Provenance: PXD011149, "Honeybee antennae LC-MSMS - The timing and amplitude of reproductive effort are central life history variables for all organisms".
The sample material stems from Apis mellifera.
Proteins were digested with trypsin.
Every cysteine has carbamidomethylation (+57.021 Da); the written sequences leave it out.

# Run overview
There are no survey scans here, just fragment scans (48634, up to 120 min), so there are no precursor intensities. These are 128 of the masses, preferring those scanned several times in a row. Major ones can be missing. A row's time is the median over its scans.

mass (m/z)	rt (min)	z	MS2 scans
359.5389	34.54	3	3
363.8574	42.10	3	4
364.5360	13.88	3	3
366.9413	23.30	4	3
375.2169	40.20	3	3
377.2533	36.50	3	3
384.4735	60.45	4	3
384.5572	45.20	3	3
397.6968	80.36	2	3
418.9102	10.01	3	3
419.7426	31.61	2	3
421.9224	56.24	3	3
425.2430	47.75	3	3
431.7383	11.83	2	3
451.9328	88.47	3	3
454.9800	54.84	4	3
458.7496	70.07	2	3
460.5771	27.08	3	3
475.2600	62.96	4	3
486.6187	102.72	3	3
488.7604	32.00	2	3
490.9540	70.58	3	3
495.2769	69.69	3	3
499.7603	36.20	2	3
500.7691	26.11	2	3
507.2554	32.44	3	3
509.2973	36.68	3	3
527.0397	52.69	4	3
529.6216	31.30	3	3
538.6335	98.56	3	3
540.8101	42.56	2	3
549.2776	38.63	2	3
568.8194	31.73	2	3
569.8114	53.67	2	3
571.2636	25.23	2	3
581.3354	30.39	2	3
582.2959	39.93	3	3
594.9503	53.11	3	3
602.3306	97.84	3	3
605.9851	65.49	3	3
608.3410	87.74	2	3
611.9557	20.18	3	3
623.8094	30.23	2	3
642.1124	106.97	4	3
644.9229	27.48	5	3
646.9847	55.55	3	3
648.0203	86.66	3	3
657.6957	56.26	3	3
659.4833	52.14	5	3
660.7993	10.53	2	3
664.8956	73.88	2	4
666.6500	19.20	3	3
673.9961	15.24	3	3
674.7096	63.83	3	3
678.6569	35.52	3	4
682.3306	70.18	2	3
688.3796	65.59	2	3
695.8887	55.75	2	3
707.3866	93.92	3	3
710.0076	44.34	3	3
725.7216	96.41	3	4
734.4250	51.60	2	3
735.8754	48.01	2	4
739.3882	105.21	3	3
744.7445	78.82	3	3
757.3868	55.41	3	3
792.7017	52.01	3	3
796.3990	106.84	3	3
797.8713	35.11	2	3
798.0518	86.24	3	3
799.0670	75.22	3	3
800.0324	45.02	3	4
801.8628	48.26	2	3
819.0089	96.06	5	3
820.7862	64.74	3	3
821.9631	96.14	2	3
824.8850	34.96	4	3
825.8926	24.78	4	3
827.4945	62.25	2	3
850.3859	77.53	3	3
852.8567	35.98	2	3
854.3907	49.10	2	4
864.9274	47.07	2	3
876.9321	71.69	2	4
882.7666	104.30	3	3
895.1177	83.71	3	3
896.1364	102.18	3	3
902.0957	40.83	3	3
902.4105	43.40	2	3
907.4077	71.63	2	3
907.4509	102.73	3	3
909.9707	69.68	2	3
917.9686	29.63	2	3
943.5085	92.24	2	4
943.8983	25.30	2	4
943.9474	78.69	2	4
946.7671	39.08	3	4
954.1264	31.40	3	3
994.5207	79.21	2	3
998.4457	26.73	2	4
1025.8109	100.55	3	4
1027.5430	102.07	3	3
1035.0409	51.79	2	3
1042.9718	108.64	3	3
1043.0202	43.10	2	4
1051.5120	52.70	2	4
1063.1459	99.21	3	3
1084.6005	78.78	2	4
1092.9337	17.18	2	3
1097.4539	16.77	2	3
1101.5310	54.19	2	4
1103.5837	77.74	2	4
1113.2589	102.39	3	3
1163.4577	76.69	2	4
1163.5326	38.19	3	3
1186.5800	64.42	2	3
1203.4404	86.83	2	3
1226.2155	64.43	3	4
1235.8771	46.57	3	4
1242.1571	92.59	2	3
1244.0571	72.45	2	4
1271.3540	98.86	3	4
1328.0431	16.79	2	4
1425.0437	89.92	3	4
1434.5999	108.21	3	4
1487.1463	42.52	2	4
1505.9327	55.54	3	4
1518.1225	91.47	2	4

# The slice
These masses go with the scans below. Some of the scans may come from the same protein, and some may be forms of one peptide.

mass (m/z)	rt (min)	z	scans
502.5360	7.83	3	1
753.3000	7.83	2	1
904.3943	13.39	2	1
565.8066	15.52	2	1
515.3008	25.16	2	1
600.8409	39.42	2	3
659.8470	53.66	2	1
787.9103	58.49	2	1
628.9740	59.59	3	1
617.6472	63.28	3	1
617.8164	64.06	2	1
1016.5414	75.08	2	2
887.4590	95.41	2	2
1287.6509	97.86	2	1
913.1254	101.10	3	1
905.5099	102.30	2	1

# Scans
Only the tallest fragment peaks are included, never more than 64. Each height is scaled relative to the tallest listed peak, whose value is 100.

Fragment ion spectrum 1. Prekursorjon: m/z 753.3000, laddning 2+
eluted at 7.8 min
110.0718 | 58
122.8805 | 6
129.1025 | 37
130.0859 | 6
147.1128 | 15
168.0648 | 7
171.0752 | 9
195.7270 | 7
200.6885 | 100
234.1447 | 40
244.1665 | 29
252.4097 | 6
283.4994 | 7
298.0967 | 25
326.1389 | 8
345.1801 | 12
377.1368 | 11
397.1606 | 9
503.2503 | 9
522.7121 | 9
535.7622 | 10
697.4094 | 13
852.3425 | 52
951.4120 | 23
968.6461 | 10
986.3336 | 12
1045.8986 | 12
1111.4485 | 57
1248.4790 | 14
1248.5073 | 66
Suggested sequence: CPHCVSGNCAESK
Reliability: 99%
Protein: Ferrochelatase (409922, A0A7M7H0Z4)
Interpreted peaks: 110.0718 is immonium H, 129.1025 is y1-H2O, 130.0859 is y1-NH3, 147.1128 is y1, 234.1447 is y2, 298.0967 is internal HC, 345.1801 is y3-H2O, 377.1368 is b3-H2O, 852.3425 is y8, 951.4120 is y9, 1111.4485 is y10, 1248.5073 is y11

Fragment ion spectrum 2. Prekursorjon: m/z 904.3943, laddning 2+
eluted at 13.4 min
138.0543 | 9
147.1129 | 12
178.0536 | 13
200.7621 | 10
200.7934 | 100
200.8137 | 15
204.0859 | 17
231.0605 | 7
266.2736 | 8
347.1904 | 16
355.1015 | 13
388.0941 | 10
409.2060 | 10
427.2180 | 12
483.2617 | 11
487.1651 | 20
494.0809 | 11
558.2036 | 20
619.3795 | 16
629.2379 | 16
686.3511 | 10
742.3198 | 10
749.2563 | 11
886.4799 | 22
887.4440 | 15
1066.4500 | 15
Suggested sequence: no confident match

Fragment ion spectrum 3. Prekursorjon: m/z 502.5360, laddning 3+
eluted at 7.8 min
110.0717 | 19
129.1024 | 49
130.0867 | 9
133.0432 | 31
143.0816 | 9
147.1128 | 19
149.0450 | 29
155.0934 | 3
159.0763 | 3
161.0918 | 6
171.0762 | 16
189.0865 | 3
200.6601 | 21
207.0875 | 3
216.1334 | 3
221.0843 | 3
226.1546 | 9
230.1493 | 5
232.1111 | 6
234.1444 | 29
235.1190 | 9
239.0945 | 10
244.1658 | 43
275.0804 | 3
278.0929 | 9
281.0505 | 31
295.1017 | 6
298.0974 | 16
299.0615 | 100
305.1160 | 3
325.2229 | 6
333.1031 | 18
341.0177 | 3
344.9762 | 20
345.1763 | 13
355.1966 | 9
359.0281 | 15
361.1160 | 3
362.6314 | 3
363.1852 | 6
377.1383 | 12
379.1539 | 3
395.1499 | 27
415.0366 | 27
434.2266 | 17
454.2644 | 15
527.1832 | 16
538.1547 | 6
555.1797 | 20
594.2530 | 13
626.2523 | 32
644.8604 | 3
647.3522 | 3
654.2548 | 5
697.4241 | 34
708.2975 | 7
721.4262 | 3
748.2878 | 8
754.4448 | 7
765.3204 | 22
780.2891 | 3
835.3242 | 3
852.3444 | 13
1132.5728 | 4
Same neutral mass as scan 1, at another charge and at about the same time. Shared peaks include that scan's y1, y2 and y8.
Suggested sequence: CPHCVSGNCAESK
Reliability: 99%
Protein: Ferrochelatase (409922, A0A7M7H0Z4)
Interpreted peaks: 110.0717 is immonium H, 129.1024 is y1-H2O, 130.0867 is y1-NH3, 133.0432 is a1, 147.1128 is y1, 216.1334 is y2-H2O, 234.1444 is y2, 278.0929 is b4++, 345.1763 is y3-H2O, 361.1160 is internal CAE, 363.1852 is y3, 377.1383 is b3-H2O, 395.1499 is b3, 434.2266 is y4, 527.1832 is a4, 555.1797 is b4, 594.2530 is y5, 626.2523 is a5, 654.2548 is b5, 708.2975 is y6, 748.2878 is y7-NH3, 765.3204 is y7, 780.2891 is b7-H2O, 835.3242 is y8-NH3, 852.3444 is y8

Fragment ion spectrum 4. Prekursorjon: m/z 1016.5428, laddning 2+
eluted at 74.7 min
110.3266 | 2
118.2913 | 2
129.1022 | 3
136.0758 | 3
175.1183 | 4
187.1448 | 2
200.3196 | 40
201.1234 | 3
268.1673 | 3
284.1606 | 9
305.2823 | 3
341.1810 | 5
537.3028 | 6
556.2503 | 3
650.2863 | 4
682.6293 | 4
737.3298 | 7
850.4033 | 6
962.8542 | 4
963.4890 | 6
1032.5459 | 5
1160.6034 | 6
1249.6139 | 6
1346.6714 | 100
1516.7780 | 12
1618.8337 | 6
Suggested sequence: TISLTGLPSQAIISGGEMTR
Reliability: 90%
Protein: Neurotrimin (LOC409091, A0A7M7R6X2)
Interpreted peaks: 175.1183 is y1, 187.1448 is a2, 201.1234 is internal IS, 284.1606 is b3-H2O, 650.2863 is y6, 737.3298 is y7, 850.4033 is y8, 963.4890 is y9, 1249.6139 is y12, 1346.6714 is y13, 1516.7780 is y15

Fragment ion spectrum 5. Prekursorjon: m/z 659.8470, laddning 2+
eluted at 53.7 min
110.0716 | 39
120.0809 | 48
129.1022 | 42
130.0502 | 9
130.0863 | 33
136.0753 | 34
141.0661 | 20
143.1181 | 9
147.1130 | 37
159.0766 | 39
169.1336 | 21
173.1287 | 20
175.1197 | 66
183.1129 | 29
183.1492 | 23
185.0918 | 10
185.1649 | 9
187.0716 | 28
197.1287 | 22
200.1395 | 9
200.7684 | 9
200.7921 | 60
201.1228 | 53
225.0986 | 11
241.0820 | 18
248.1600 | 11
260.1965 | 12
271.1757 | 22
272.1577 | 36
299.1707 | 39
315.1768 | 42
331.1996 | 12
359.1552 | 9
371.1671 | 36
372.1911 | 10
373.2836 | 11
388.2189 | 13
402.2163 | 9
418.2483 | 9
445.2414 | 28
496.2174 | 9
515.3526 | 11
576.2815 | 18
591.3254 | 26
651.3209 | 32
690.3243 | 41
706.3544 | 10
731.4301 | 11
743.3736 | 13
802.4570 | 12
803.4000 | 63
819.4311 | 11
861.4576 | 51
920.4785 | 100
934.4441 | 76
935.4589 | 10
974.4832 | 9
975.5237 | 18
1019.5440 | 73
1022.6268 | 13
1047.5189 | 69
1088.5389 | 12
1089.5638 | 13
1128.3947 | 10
Suggested sequence: TGILMLNMGGPSK
Reliability: 99%
Protein: Ferrochelatase (409922, A0A7M7H0Z4)
Interpreted peaks: 129.1022 is y1-H2O, 130.0863 is y1-NH3, 141.0661 is b2-H2O, 147.1130 is y1, 159.0766 is b2, 272.1577 is b3, 331.1996 is y3, 388.2189 is y4, 445.2414 is y5, 576.2815 is y6, 690.3243 is y7, 934.4441 is y9

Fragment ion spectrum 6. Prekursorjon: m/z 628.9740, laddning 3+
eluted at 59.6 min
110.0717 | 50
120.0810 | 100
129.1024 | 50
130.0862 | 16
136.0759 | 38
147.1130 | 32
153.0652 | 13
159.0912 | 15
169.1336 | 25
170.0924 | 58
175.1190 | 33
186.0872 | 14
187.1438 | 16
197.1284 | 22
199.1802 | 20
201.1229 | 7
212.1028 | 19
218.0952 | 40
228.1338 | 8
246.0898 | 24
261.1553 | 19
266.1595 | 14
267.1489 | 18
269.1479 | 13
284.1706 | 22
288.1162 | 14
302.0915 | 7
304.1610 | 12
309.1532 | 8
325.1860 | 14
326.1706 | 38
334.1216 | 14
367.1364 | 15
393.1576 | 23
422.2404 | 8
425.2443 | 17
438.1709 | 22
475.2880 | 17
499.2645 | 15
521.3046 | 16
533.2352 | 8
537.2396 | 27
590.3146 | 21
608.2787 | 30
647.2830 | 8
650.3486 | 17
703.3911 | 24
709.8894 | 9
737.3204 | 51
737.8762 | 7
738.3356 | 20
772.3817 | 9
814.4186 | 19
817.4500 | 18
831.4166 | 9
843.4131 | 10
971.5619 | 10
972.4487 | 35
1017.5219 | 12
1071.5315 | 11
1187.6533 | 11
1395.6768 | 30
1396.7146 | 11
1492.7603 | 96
Suggested sequence: NMFPPNLVEACISQHK
Reliability: 99%
Protein: Amino acid transporter (409919, A0A7M7SQZ7)
Interpreted peaks: 110.0717 is immonium H, 120.0810 is immonium F, 129.1024 is y1-H2O, 130.0862 is y1-NH3, 147.1130 is y1, 218.0952 is a2, 246.0898 is b2, 266.1595 is y2-H2O, 267.1489 is y2-NH3, 284.1706 is y2, 309.1532 is internal PPN, 325.1860 is internal PNL, 393.1576 is b3, 422.2404 is internal PPNL, 499.2645 is y4, 521.3046 is internal PPNLV, 650.3486 is internal PPNLVE, 737.8762 is y13-H2O++, 772.3817 is y6, 843.4131 is y7, 972.4487 is y8, 1071.5315 is y9, 1492.7603 is y13
Apparently also in the isolation window: HNDAVAEMGEQIDTLNK [z=3] - 261.1553 is y2, 367.1364 is b3, 438.1709 is b4, 475.2880 is y4, 537.2396 is b5, 590.3146 is y5, 608.2787 is b6, 737.3204 is b7, 1017.5219 is y9

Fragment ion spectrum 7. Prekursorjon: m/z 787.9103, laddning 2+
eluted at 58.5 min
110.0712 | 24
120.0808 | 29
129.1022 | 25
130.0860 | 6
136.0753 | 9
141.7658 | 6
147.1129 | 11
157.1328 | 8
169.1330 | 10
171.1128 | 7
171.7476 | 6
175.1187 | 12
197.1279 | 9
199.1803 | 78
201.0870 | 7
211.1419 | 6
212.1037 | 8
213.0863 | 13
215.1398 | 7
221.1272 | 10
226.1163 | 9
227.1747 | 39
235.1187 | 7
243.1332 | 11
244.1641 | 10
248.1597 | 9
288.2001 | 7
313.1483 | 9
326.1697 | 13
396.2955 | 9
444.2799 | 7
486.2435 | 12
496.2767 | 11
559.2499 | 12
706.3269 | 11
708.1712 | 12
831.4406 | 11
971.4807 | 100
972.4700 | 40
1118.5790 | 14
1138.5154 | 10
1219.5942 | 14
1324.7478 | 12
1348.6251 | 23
Suggested sequence: ILETFPNTYTFTK
Reliability: 99%
Protein: Fatty acyl-CoA reductase (LOC100578814, A0A7M7MS18)
Interpreted peaks: 120.0808 is immonium F, 129.1022 is y1-H2O, 130.0860 is y1-NH3, 136.0753 is immonium Y, 147.1129 is y1, 199.1803 is a2, 212.1037 is internal PN, 215.1398 is internal LE-CO, 227.1747 is b2, 243.1332 is internal LE, 248.1597 is y2, 313.1483 is internal PNT, 486.2435 is y8++, 496.2767 is y4, 971.4807 is y8, 1219.5942 is y10

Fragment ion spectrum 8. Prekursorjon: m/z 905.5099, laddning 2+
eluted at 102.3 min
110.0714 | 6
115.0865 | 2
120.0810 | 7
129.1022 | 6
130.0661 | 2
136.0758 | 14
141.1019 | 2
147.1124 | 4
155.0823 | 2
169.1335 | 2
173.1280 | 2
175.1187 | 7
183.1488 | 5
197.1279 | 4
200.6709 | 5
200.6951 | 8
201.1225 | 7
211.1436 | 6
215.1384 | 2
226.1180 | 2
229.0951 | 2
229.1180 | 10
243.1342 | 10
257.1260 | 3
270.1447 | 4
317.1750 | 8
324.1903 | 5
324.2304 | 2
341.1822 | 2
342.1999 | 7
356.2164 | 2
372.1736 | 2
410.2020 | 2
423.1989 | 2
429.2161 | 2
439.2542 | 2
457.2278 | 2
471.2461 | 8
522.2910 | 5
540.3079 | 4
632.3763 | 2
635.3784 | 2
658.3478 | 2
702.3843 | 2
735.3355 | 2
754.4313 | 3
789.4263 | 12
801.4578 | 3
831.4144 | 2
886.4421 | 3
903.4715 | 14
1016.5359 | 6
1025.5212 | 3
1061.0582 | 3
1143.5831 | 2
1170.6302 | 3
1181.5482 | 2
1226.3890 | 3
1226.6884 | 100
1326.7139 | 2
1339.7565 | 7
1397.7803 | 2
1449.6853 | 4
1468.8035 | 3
Suggested sequence: EVIELPLLNPELFQR
Reliability: 99%
Protein: 26S proteasome regulatory subunit 10B (551386, A0A7M7H4R2)
Interpreted peaks: 120.0810 is immonium F, 175.1187 is y1, 183.1488 is internal LP-CO, 201.1225 is a2, 211.1436 is internal LP, 215.1384 is internal IE-CO, 229.1180 is b2, 243.1342 is internal IE, 324.1903 is b3-H2O, 324.2304 is internal LPL, 342.1999 is b3, 356.2164 is internal IEL, 471.2461 is b4, 789.4263 is y6, 886.4421 is y7-NH3, 903.4715 is y7, 1016.5359 is y8, 1226.6884 is y10, 1339.7565 is y11, 1468.8035 is y12

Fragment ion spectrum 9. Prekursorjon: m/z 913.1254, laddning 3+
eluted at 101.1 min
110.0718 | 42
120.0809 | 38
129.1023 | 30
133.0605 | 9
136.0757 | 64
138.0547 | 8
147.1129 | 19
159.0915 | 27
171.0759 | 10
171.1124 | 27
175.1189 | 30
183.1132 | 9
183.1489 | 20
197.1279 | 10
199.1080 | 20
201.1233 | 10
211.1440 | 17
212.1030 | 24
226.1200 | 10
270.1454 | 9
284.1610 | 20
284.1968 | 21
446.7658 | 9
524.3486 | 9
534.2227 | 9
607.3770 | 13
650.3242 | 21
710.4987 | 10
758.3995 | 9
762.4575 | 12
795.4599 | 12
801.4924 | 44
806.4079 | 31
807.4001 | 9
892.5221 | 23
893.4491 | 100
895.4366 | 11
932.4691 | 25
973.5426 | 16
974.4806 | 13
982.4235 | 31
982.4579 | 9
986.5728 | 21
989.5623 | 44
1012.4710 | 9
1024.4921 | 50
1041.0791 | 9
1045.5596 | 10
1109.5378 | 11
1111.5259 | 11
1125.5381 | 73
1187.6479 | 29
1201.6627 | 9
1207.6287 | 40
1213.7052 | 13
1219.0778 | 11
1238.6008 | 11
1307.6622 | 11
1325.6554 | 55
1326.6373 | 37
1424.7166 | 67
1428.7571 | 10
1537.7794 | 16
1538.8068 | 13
Suggested sequence: LSTPTYGDLNHLVSLTMSGVTTCLR as its M+1 isotope
Reliability: 90%
Protein: Tubulin beta chain (408782, A0A7M7TEW6)
Interpreted peaks: 110.0718 is immonium H, 136.0757 is immonium Y, 171.1124 is internal TP-CO, 175.1189 is y1, 183.1132 is b2-H2O, 199.1080 is internal TP, 201.1233 is b2, 284.1610 is b3-H2O, 650.3242 is y5, 806.4079 is y7, 893.4491 is y8, 1024.4921 is y9, 1125.5381 is y10, 1238.6008 is y11, 1307.6622 is y12-H2O, 1325.6554 is y12, 1424.7166 is y13, 1537.7794 is y14

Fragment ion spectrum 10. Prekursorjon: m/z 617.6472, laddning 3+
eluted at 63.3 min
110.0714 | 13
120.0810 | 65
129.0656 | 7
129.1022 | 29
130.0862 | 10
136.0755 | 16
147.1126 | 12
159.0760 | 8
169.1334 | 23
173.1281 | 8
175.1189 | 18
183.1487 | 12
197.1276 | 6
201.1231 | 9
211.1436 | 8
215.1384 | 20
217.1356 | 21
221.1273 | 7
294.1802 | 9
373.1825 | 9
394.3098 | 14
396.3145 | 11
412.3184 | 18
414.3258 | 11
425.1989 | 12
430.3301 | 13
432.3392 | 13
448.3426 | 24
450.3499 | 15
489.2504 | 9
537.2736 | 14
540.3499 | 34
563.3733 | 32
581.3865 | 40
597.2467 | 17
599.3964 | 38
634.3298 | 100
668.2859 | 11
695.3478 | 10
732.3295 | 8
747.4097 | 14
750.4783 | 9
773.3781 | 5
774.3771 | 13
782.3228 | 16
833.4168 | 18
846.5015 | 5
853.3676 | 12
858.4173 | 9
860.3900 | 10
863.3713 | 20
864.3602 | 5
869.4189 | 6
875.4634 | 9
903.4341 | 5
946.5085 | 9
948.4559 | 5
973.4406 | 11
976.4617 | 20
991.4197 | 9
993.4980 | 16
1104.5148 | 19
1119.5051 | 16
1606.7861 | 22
Suggested sequence: IMTDRDMIQLPFQSR
Reliability: 99%
Protein: Ferrochelatase (409922, A0A7M7H0Z4)
Interpreted peaks: 120.0810 is immonium F, 175.1189 is y1, 217.1356 is a2, 373.1825 is y3-NH3, 537.2736 is y4, 634.3298 is y5, 732.3295 is b6, 747.4097 is y6, 863.3713 is b7, 869.4189 is y14++, 875.4634 is y7, 948.4559 is a8, 976.4617 is b8, 1104.5148 is b9, 1606.7861 is y13
Apparently also in the isolation window: KQGLLPLTFANAGDYDK [z=3] - 147.1126 is y1, 425.1989 is y3, 540.3499 is b5, 597.2467 is y5, 668.2859 is y6, 750.4783 is b7, 782.3228 is y7, 853.3676 is y8

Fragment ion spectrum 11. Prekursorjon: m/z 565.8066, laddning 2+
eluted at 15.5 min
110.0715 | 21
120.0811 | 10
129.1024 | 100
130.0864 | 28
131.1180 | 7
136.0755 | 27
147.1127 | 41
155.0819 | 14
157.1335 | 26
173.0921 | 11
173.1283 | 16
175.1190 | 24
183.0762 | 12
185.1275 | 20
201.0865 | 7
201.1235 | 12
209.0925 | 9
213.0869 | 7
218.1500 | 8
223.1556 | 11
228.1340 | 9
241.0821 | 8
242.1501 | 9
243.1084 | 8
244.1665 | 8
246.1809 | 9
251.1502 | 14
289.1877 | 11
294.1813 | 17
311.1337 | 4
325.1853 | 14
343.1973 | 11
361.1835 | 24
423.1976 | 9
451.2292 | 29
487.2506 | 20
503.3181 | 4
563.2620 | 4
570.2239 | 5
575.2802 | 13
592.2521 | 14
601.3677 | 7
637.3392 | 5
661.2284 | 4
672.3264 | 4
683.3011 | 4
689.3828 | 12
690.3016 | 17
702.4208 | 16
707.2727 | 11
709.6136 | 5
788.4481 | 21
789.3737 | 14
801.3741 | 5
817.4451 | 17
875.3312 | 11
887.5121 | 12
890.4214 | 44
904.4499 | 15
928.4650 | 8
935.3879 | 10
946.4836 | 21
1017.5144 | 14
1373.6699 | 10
Suggested sequence: LAEDTGGQLVK
Reliability: 99%
Protein: Villin-like protein quail isoform X1 (LOC410324, A0A7M7R7Z6)
Interpreted peaks: 129.1024 is y1-H2O, 130.0864 is y1-NH3, 147.1127 is y1, 157.1335 is a2, 185.1275 is b2, 243.1084 is internal GGQ, 246.1809 is y2, 343.1973 is y7-NH3++, 601.3677 is y6, 702.4208 is y7, 817.4451 is y8, 928.4650 is y9-H2O, 946.4836 is y9, 1017.5144 is y10
Apparently also in the isolation window: IQTVDVDGER [z=2] - 175.1190 is y1, 242.1501 is b2, 361.1835 is y3, 575.2802 is y5, 690.3016 is y6, 789.3737 is y7, 890.4214 is y8

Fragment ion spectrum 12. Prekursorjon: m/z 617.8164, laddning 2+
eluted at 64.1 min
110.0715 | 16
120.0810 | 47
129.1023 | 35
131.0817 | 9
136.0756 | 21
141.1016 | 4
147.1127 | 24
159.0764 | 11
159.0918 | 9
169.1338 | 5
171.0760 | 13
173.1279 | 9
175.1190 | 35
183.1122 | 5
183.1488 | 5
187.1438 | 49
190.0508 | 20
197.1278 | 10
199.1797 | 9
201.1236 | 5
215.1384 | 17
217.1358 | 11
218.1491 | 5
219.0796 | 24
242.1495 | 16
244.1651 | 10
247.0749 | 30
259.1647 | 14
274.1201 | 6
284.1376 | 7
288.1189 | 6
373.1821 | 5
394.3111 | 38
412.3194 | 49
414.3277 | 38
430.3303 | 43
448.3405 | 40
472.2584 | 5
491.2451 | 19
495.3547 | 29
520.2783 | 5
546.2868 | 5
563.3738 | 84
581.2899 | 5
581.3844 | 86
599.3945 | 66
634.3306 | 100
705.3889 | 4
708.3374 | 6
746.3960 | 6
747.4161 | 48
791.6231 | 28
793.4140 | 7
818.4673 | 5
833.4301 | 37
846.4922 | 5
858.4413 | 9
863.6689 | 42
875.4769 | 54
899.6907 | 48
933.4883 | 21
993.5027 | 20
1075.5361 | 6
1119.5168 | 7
Against scan 10, the neutral mass is about 616.30 Da lighter. Recurring here: that scan's y1, y5, y6 and y7. Moved by the same mass: that scan's b7 to 247.0749 (b2 here).
Suggested sequence: DMIQLPFQSR
Reliability: 99%
Protein: Ferrochelatase (409922, A0A7M7H0Z4)
Interpreted peaks: 120.0810 is immonium F, 175.1190 is y1, 219.0796 is a2, 247.0749 is b2, 373.1821 is y3-NH3, 634.3306 is y5, 747.4161 is y6, 858.4413 is y7-NH3, 875.4769 is y7

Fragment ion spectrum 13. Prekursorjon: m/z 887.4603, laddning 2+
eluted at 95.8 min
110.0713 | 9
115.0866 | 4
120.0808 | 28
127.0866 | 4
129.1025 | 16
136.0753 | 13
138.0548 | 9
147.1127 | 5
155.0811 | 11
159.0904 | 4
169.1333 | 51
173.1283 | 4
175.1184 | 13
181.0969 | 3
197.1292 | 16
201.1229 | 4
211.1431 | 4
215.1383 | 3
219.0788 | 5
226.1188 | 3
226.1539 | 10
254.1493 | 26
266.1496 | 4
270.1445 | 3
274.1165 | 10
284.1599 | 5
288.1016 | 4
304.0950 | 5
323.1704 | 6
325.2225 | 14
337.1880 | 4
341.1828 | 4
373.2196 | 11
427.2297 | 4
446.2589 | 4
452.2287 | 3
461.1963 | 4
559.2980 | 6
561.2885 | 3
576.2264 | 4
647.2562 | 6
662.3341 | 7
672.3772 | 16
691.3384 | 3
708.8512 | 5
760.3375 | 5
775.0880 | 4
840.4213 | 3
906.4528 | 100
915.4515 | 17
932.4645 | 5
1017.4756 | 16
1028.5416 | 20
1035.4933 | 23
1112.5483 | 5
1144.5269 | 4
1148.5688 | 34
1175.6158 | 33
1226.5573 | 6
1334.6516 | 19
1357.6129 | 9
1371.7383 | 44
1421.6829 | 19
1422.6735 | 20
Suggested sequence: VGPVSWLEPFTDDAIK
Reliability: 99%
Protein: Ferrochelatase (409922, A0A7M7H0Z4)
Interpreted peaks: 120.0808 is immonium F, 127.0866 is internal GP-CO, 129.1025 is a2, 147.1127 is y1, 155.0811 is internal GP, 159.0904 is immonium W, 169.1333 is internal PV-CO, 197.1292 is internal PV, 226.1539 is a3, 254.1493 is b3, 266.1496 is internal PVS-H2O, 274.1165 is internal SW, 284.1599 is internal PVS, 341.1828 is internal GPVS, 446.2589 is y4, 561.2885 is y5, 576.2264 is internal PFTDD, 662.3341 is y6, 906.4528 is y8, 1017.4756 is y9-H2O, 1035.4933 is y9, 1148.5688 is y10, 1334.6516 is y11, 1421.6829 is y12

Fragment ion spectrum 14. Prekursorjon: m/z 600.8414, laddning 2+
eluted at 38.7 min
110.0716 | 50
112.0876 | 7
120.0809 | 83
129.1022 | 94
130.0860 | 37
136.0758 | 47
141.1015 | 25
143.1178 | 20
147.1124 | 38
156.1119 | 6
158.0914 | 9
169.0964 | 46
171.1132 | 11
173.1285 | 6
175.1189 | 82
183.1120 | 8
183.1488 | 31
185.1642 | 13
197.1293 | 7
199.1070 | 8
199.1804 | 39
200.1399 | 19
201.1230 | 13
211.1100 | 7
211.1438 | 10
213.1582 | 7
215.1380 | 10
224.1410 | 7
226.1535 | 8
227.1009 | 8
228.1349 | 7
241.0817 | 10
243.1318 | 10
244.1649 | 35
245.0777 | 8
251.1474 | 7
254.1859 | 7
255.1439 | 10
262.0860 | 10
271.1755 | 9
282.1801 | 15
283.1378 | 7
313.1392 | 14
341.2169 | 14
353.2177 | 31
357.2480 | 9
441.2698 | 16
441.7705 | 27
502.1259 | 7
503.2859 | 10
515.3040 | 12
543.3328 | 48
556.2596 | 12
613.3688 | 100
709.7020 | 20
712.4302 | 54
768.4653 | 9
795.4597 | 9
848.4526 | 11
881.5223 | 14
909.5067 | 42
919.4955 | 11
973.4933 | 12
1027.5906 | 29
Suggested sequence: no confident match

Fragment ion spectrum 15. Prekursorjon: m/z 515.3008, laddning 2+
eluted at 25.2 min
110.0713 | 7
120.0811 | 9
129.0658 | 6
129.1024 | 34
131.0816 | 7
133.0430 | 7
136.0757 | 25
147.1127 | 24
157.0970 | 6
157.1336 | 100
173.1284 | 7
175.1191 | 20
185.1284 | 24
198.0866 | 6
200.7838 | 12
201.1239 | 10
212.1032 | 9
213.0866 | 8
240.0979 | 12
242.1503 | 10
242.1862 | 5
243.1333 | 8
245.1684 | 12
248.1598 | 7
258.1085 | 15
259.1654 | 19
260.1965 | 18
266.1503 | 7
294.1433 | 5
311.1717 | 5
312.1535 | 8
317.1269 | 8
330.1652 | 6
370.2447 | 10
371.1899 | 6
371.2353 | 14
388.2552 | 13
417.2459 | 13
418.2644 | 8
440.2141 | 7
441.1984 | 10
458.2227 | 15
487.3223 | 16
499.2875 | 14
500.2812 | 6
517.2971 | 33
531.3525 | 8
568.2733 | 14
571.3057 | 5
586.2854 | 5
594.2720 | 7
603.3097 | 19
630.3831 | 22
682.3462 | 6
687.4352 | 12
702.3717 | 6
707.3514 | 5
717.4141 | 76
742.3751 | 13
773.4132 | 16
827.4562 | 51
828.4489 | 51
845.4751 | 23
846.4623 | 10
Suggested sequence: ALQSLEQLK
Reliability: 99%
Protein: 40S ribosomal protein S19 (726270, H9KEI2)
Interpreted peaks: 129.1024 is y1-H2O, 147.1127 is y1, 157.1336 is a2, 173.1284 is internal SL-CO, 185.1284 is b2, 201.1239 is internal SL, 240.0979 is internal EQ-H2O, 242.1503 is internal LQ, 242.1862 is y2-H2O, 243.1333 is internal LE, 258.1085 is internal EQ, 260.1965 is y2, 312.1535 is internal SLE-H2O, 330.1652 is internal SLE, 370.2447 is y3-H2O, 371.1899 is internal LEQ, 388.2552 is y3, 458.2227 is internal QSLE, 499.2875 is y4-H2O, 517.2971 is y4, 630.3831 is y5, 717.4141 is y6, 827.4562 is y7-H2O, 828.4489 is y7-NH3, 845.4751 is y7

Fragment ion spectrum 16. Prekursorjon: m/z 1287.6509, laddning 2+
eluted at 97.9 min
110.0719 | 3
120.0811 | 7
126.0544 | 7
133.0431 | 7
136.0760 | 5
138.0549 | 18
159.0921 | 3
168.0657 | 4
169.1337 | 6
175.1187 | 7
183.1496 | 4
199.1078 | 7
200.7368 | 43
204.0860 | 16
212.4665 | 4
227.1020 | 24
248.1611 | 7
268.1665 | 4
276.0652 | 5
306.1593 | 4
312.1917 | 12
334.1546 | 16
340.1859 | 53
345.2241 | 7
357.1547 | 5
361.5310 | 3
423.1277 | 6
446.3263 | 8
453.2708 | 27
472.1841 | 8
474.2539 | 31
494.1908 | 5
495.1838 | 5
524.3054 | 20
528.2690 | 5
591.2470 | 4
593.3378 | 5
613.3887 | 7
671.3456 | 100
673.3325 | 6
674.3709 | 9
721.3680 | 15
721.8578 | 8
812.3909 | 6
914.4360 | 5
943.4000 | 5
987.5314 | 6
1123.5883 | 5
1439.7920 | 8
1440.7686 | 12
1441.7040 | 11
Suggested sequence: not identified

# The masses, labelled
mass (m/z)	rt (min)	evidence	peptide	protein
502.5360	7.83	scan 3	CPHCVSGNCAESK	Ferrochelatase (A0A7M7H0Z4)
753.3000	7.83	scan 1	CPHCVSGNCAESK	Ferrochelatase (A0A7M7H0Z4)
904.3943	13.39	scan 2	unlabelled	-
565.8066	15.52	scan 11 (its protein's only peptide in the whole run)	LAEDTGGQLVK	Villin-like protein quail isoform X1 (A0A7M7R7Z6) (rests on one peptide)
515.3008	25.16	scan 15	ALQSLEQLK	40S ribosomal protein S19 (H9KEI2)
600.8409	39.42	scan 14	unlabelled	-
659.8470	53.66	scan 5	TGILMLNMGGPSK	Ferrochelatase (A0A7M7H0Z4)
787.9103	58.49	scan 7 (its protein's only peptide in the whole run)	ILETFPNTYTFTK	Fatty acyl-CoA reductase (A0A7M7MS18) (rests on one peptide)
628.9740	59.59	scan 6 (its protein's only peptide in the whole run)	NMFPPNLVEACISQHK	Amino acid transporter (A0A7M7SQZ7) (rests on one peptide)
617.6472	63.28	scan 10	IMTDRDMIQLPFQSR	Ferrochelatase (A0A7M7H0Z4)
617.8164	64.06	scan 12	DMIQLPFQSR	Ferrochelatase (A0A7M7H0Z4)
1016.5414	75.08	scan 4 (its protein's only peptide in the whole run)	TISLTGLPSQAIISGGEMTR	Neurotrimin (A0A7M7R6X2) (rests on one peptide)
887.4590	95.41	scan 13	VGPVSWLEPFTDDAIK	Ferrochelatase (A0A7M7H0Z4)
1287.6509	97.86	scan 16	unlabelled	-
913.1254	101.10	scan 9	LSTPTYGDLNHLVSLTMSGVTTCLR as its M+1 isotope	Tubulin beta chain (A0A7M7TEW6)
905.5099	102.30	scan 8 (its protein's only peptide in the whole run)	EVIELPLLNPELFQR	26S proteasome regulatory subunit 10B (A0A7M7H4R2) (rests on one peptide)

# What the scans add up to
- Scans 1, 3, 5, 10, 12 and 13: 5 peptides of Ferrochelatase (409922, A0A7M7H0Z4). These scans cover residues 42-54, 65-79, 278-293 and 376-388 of its 397 residues.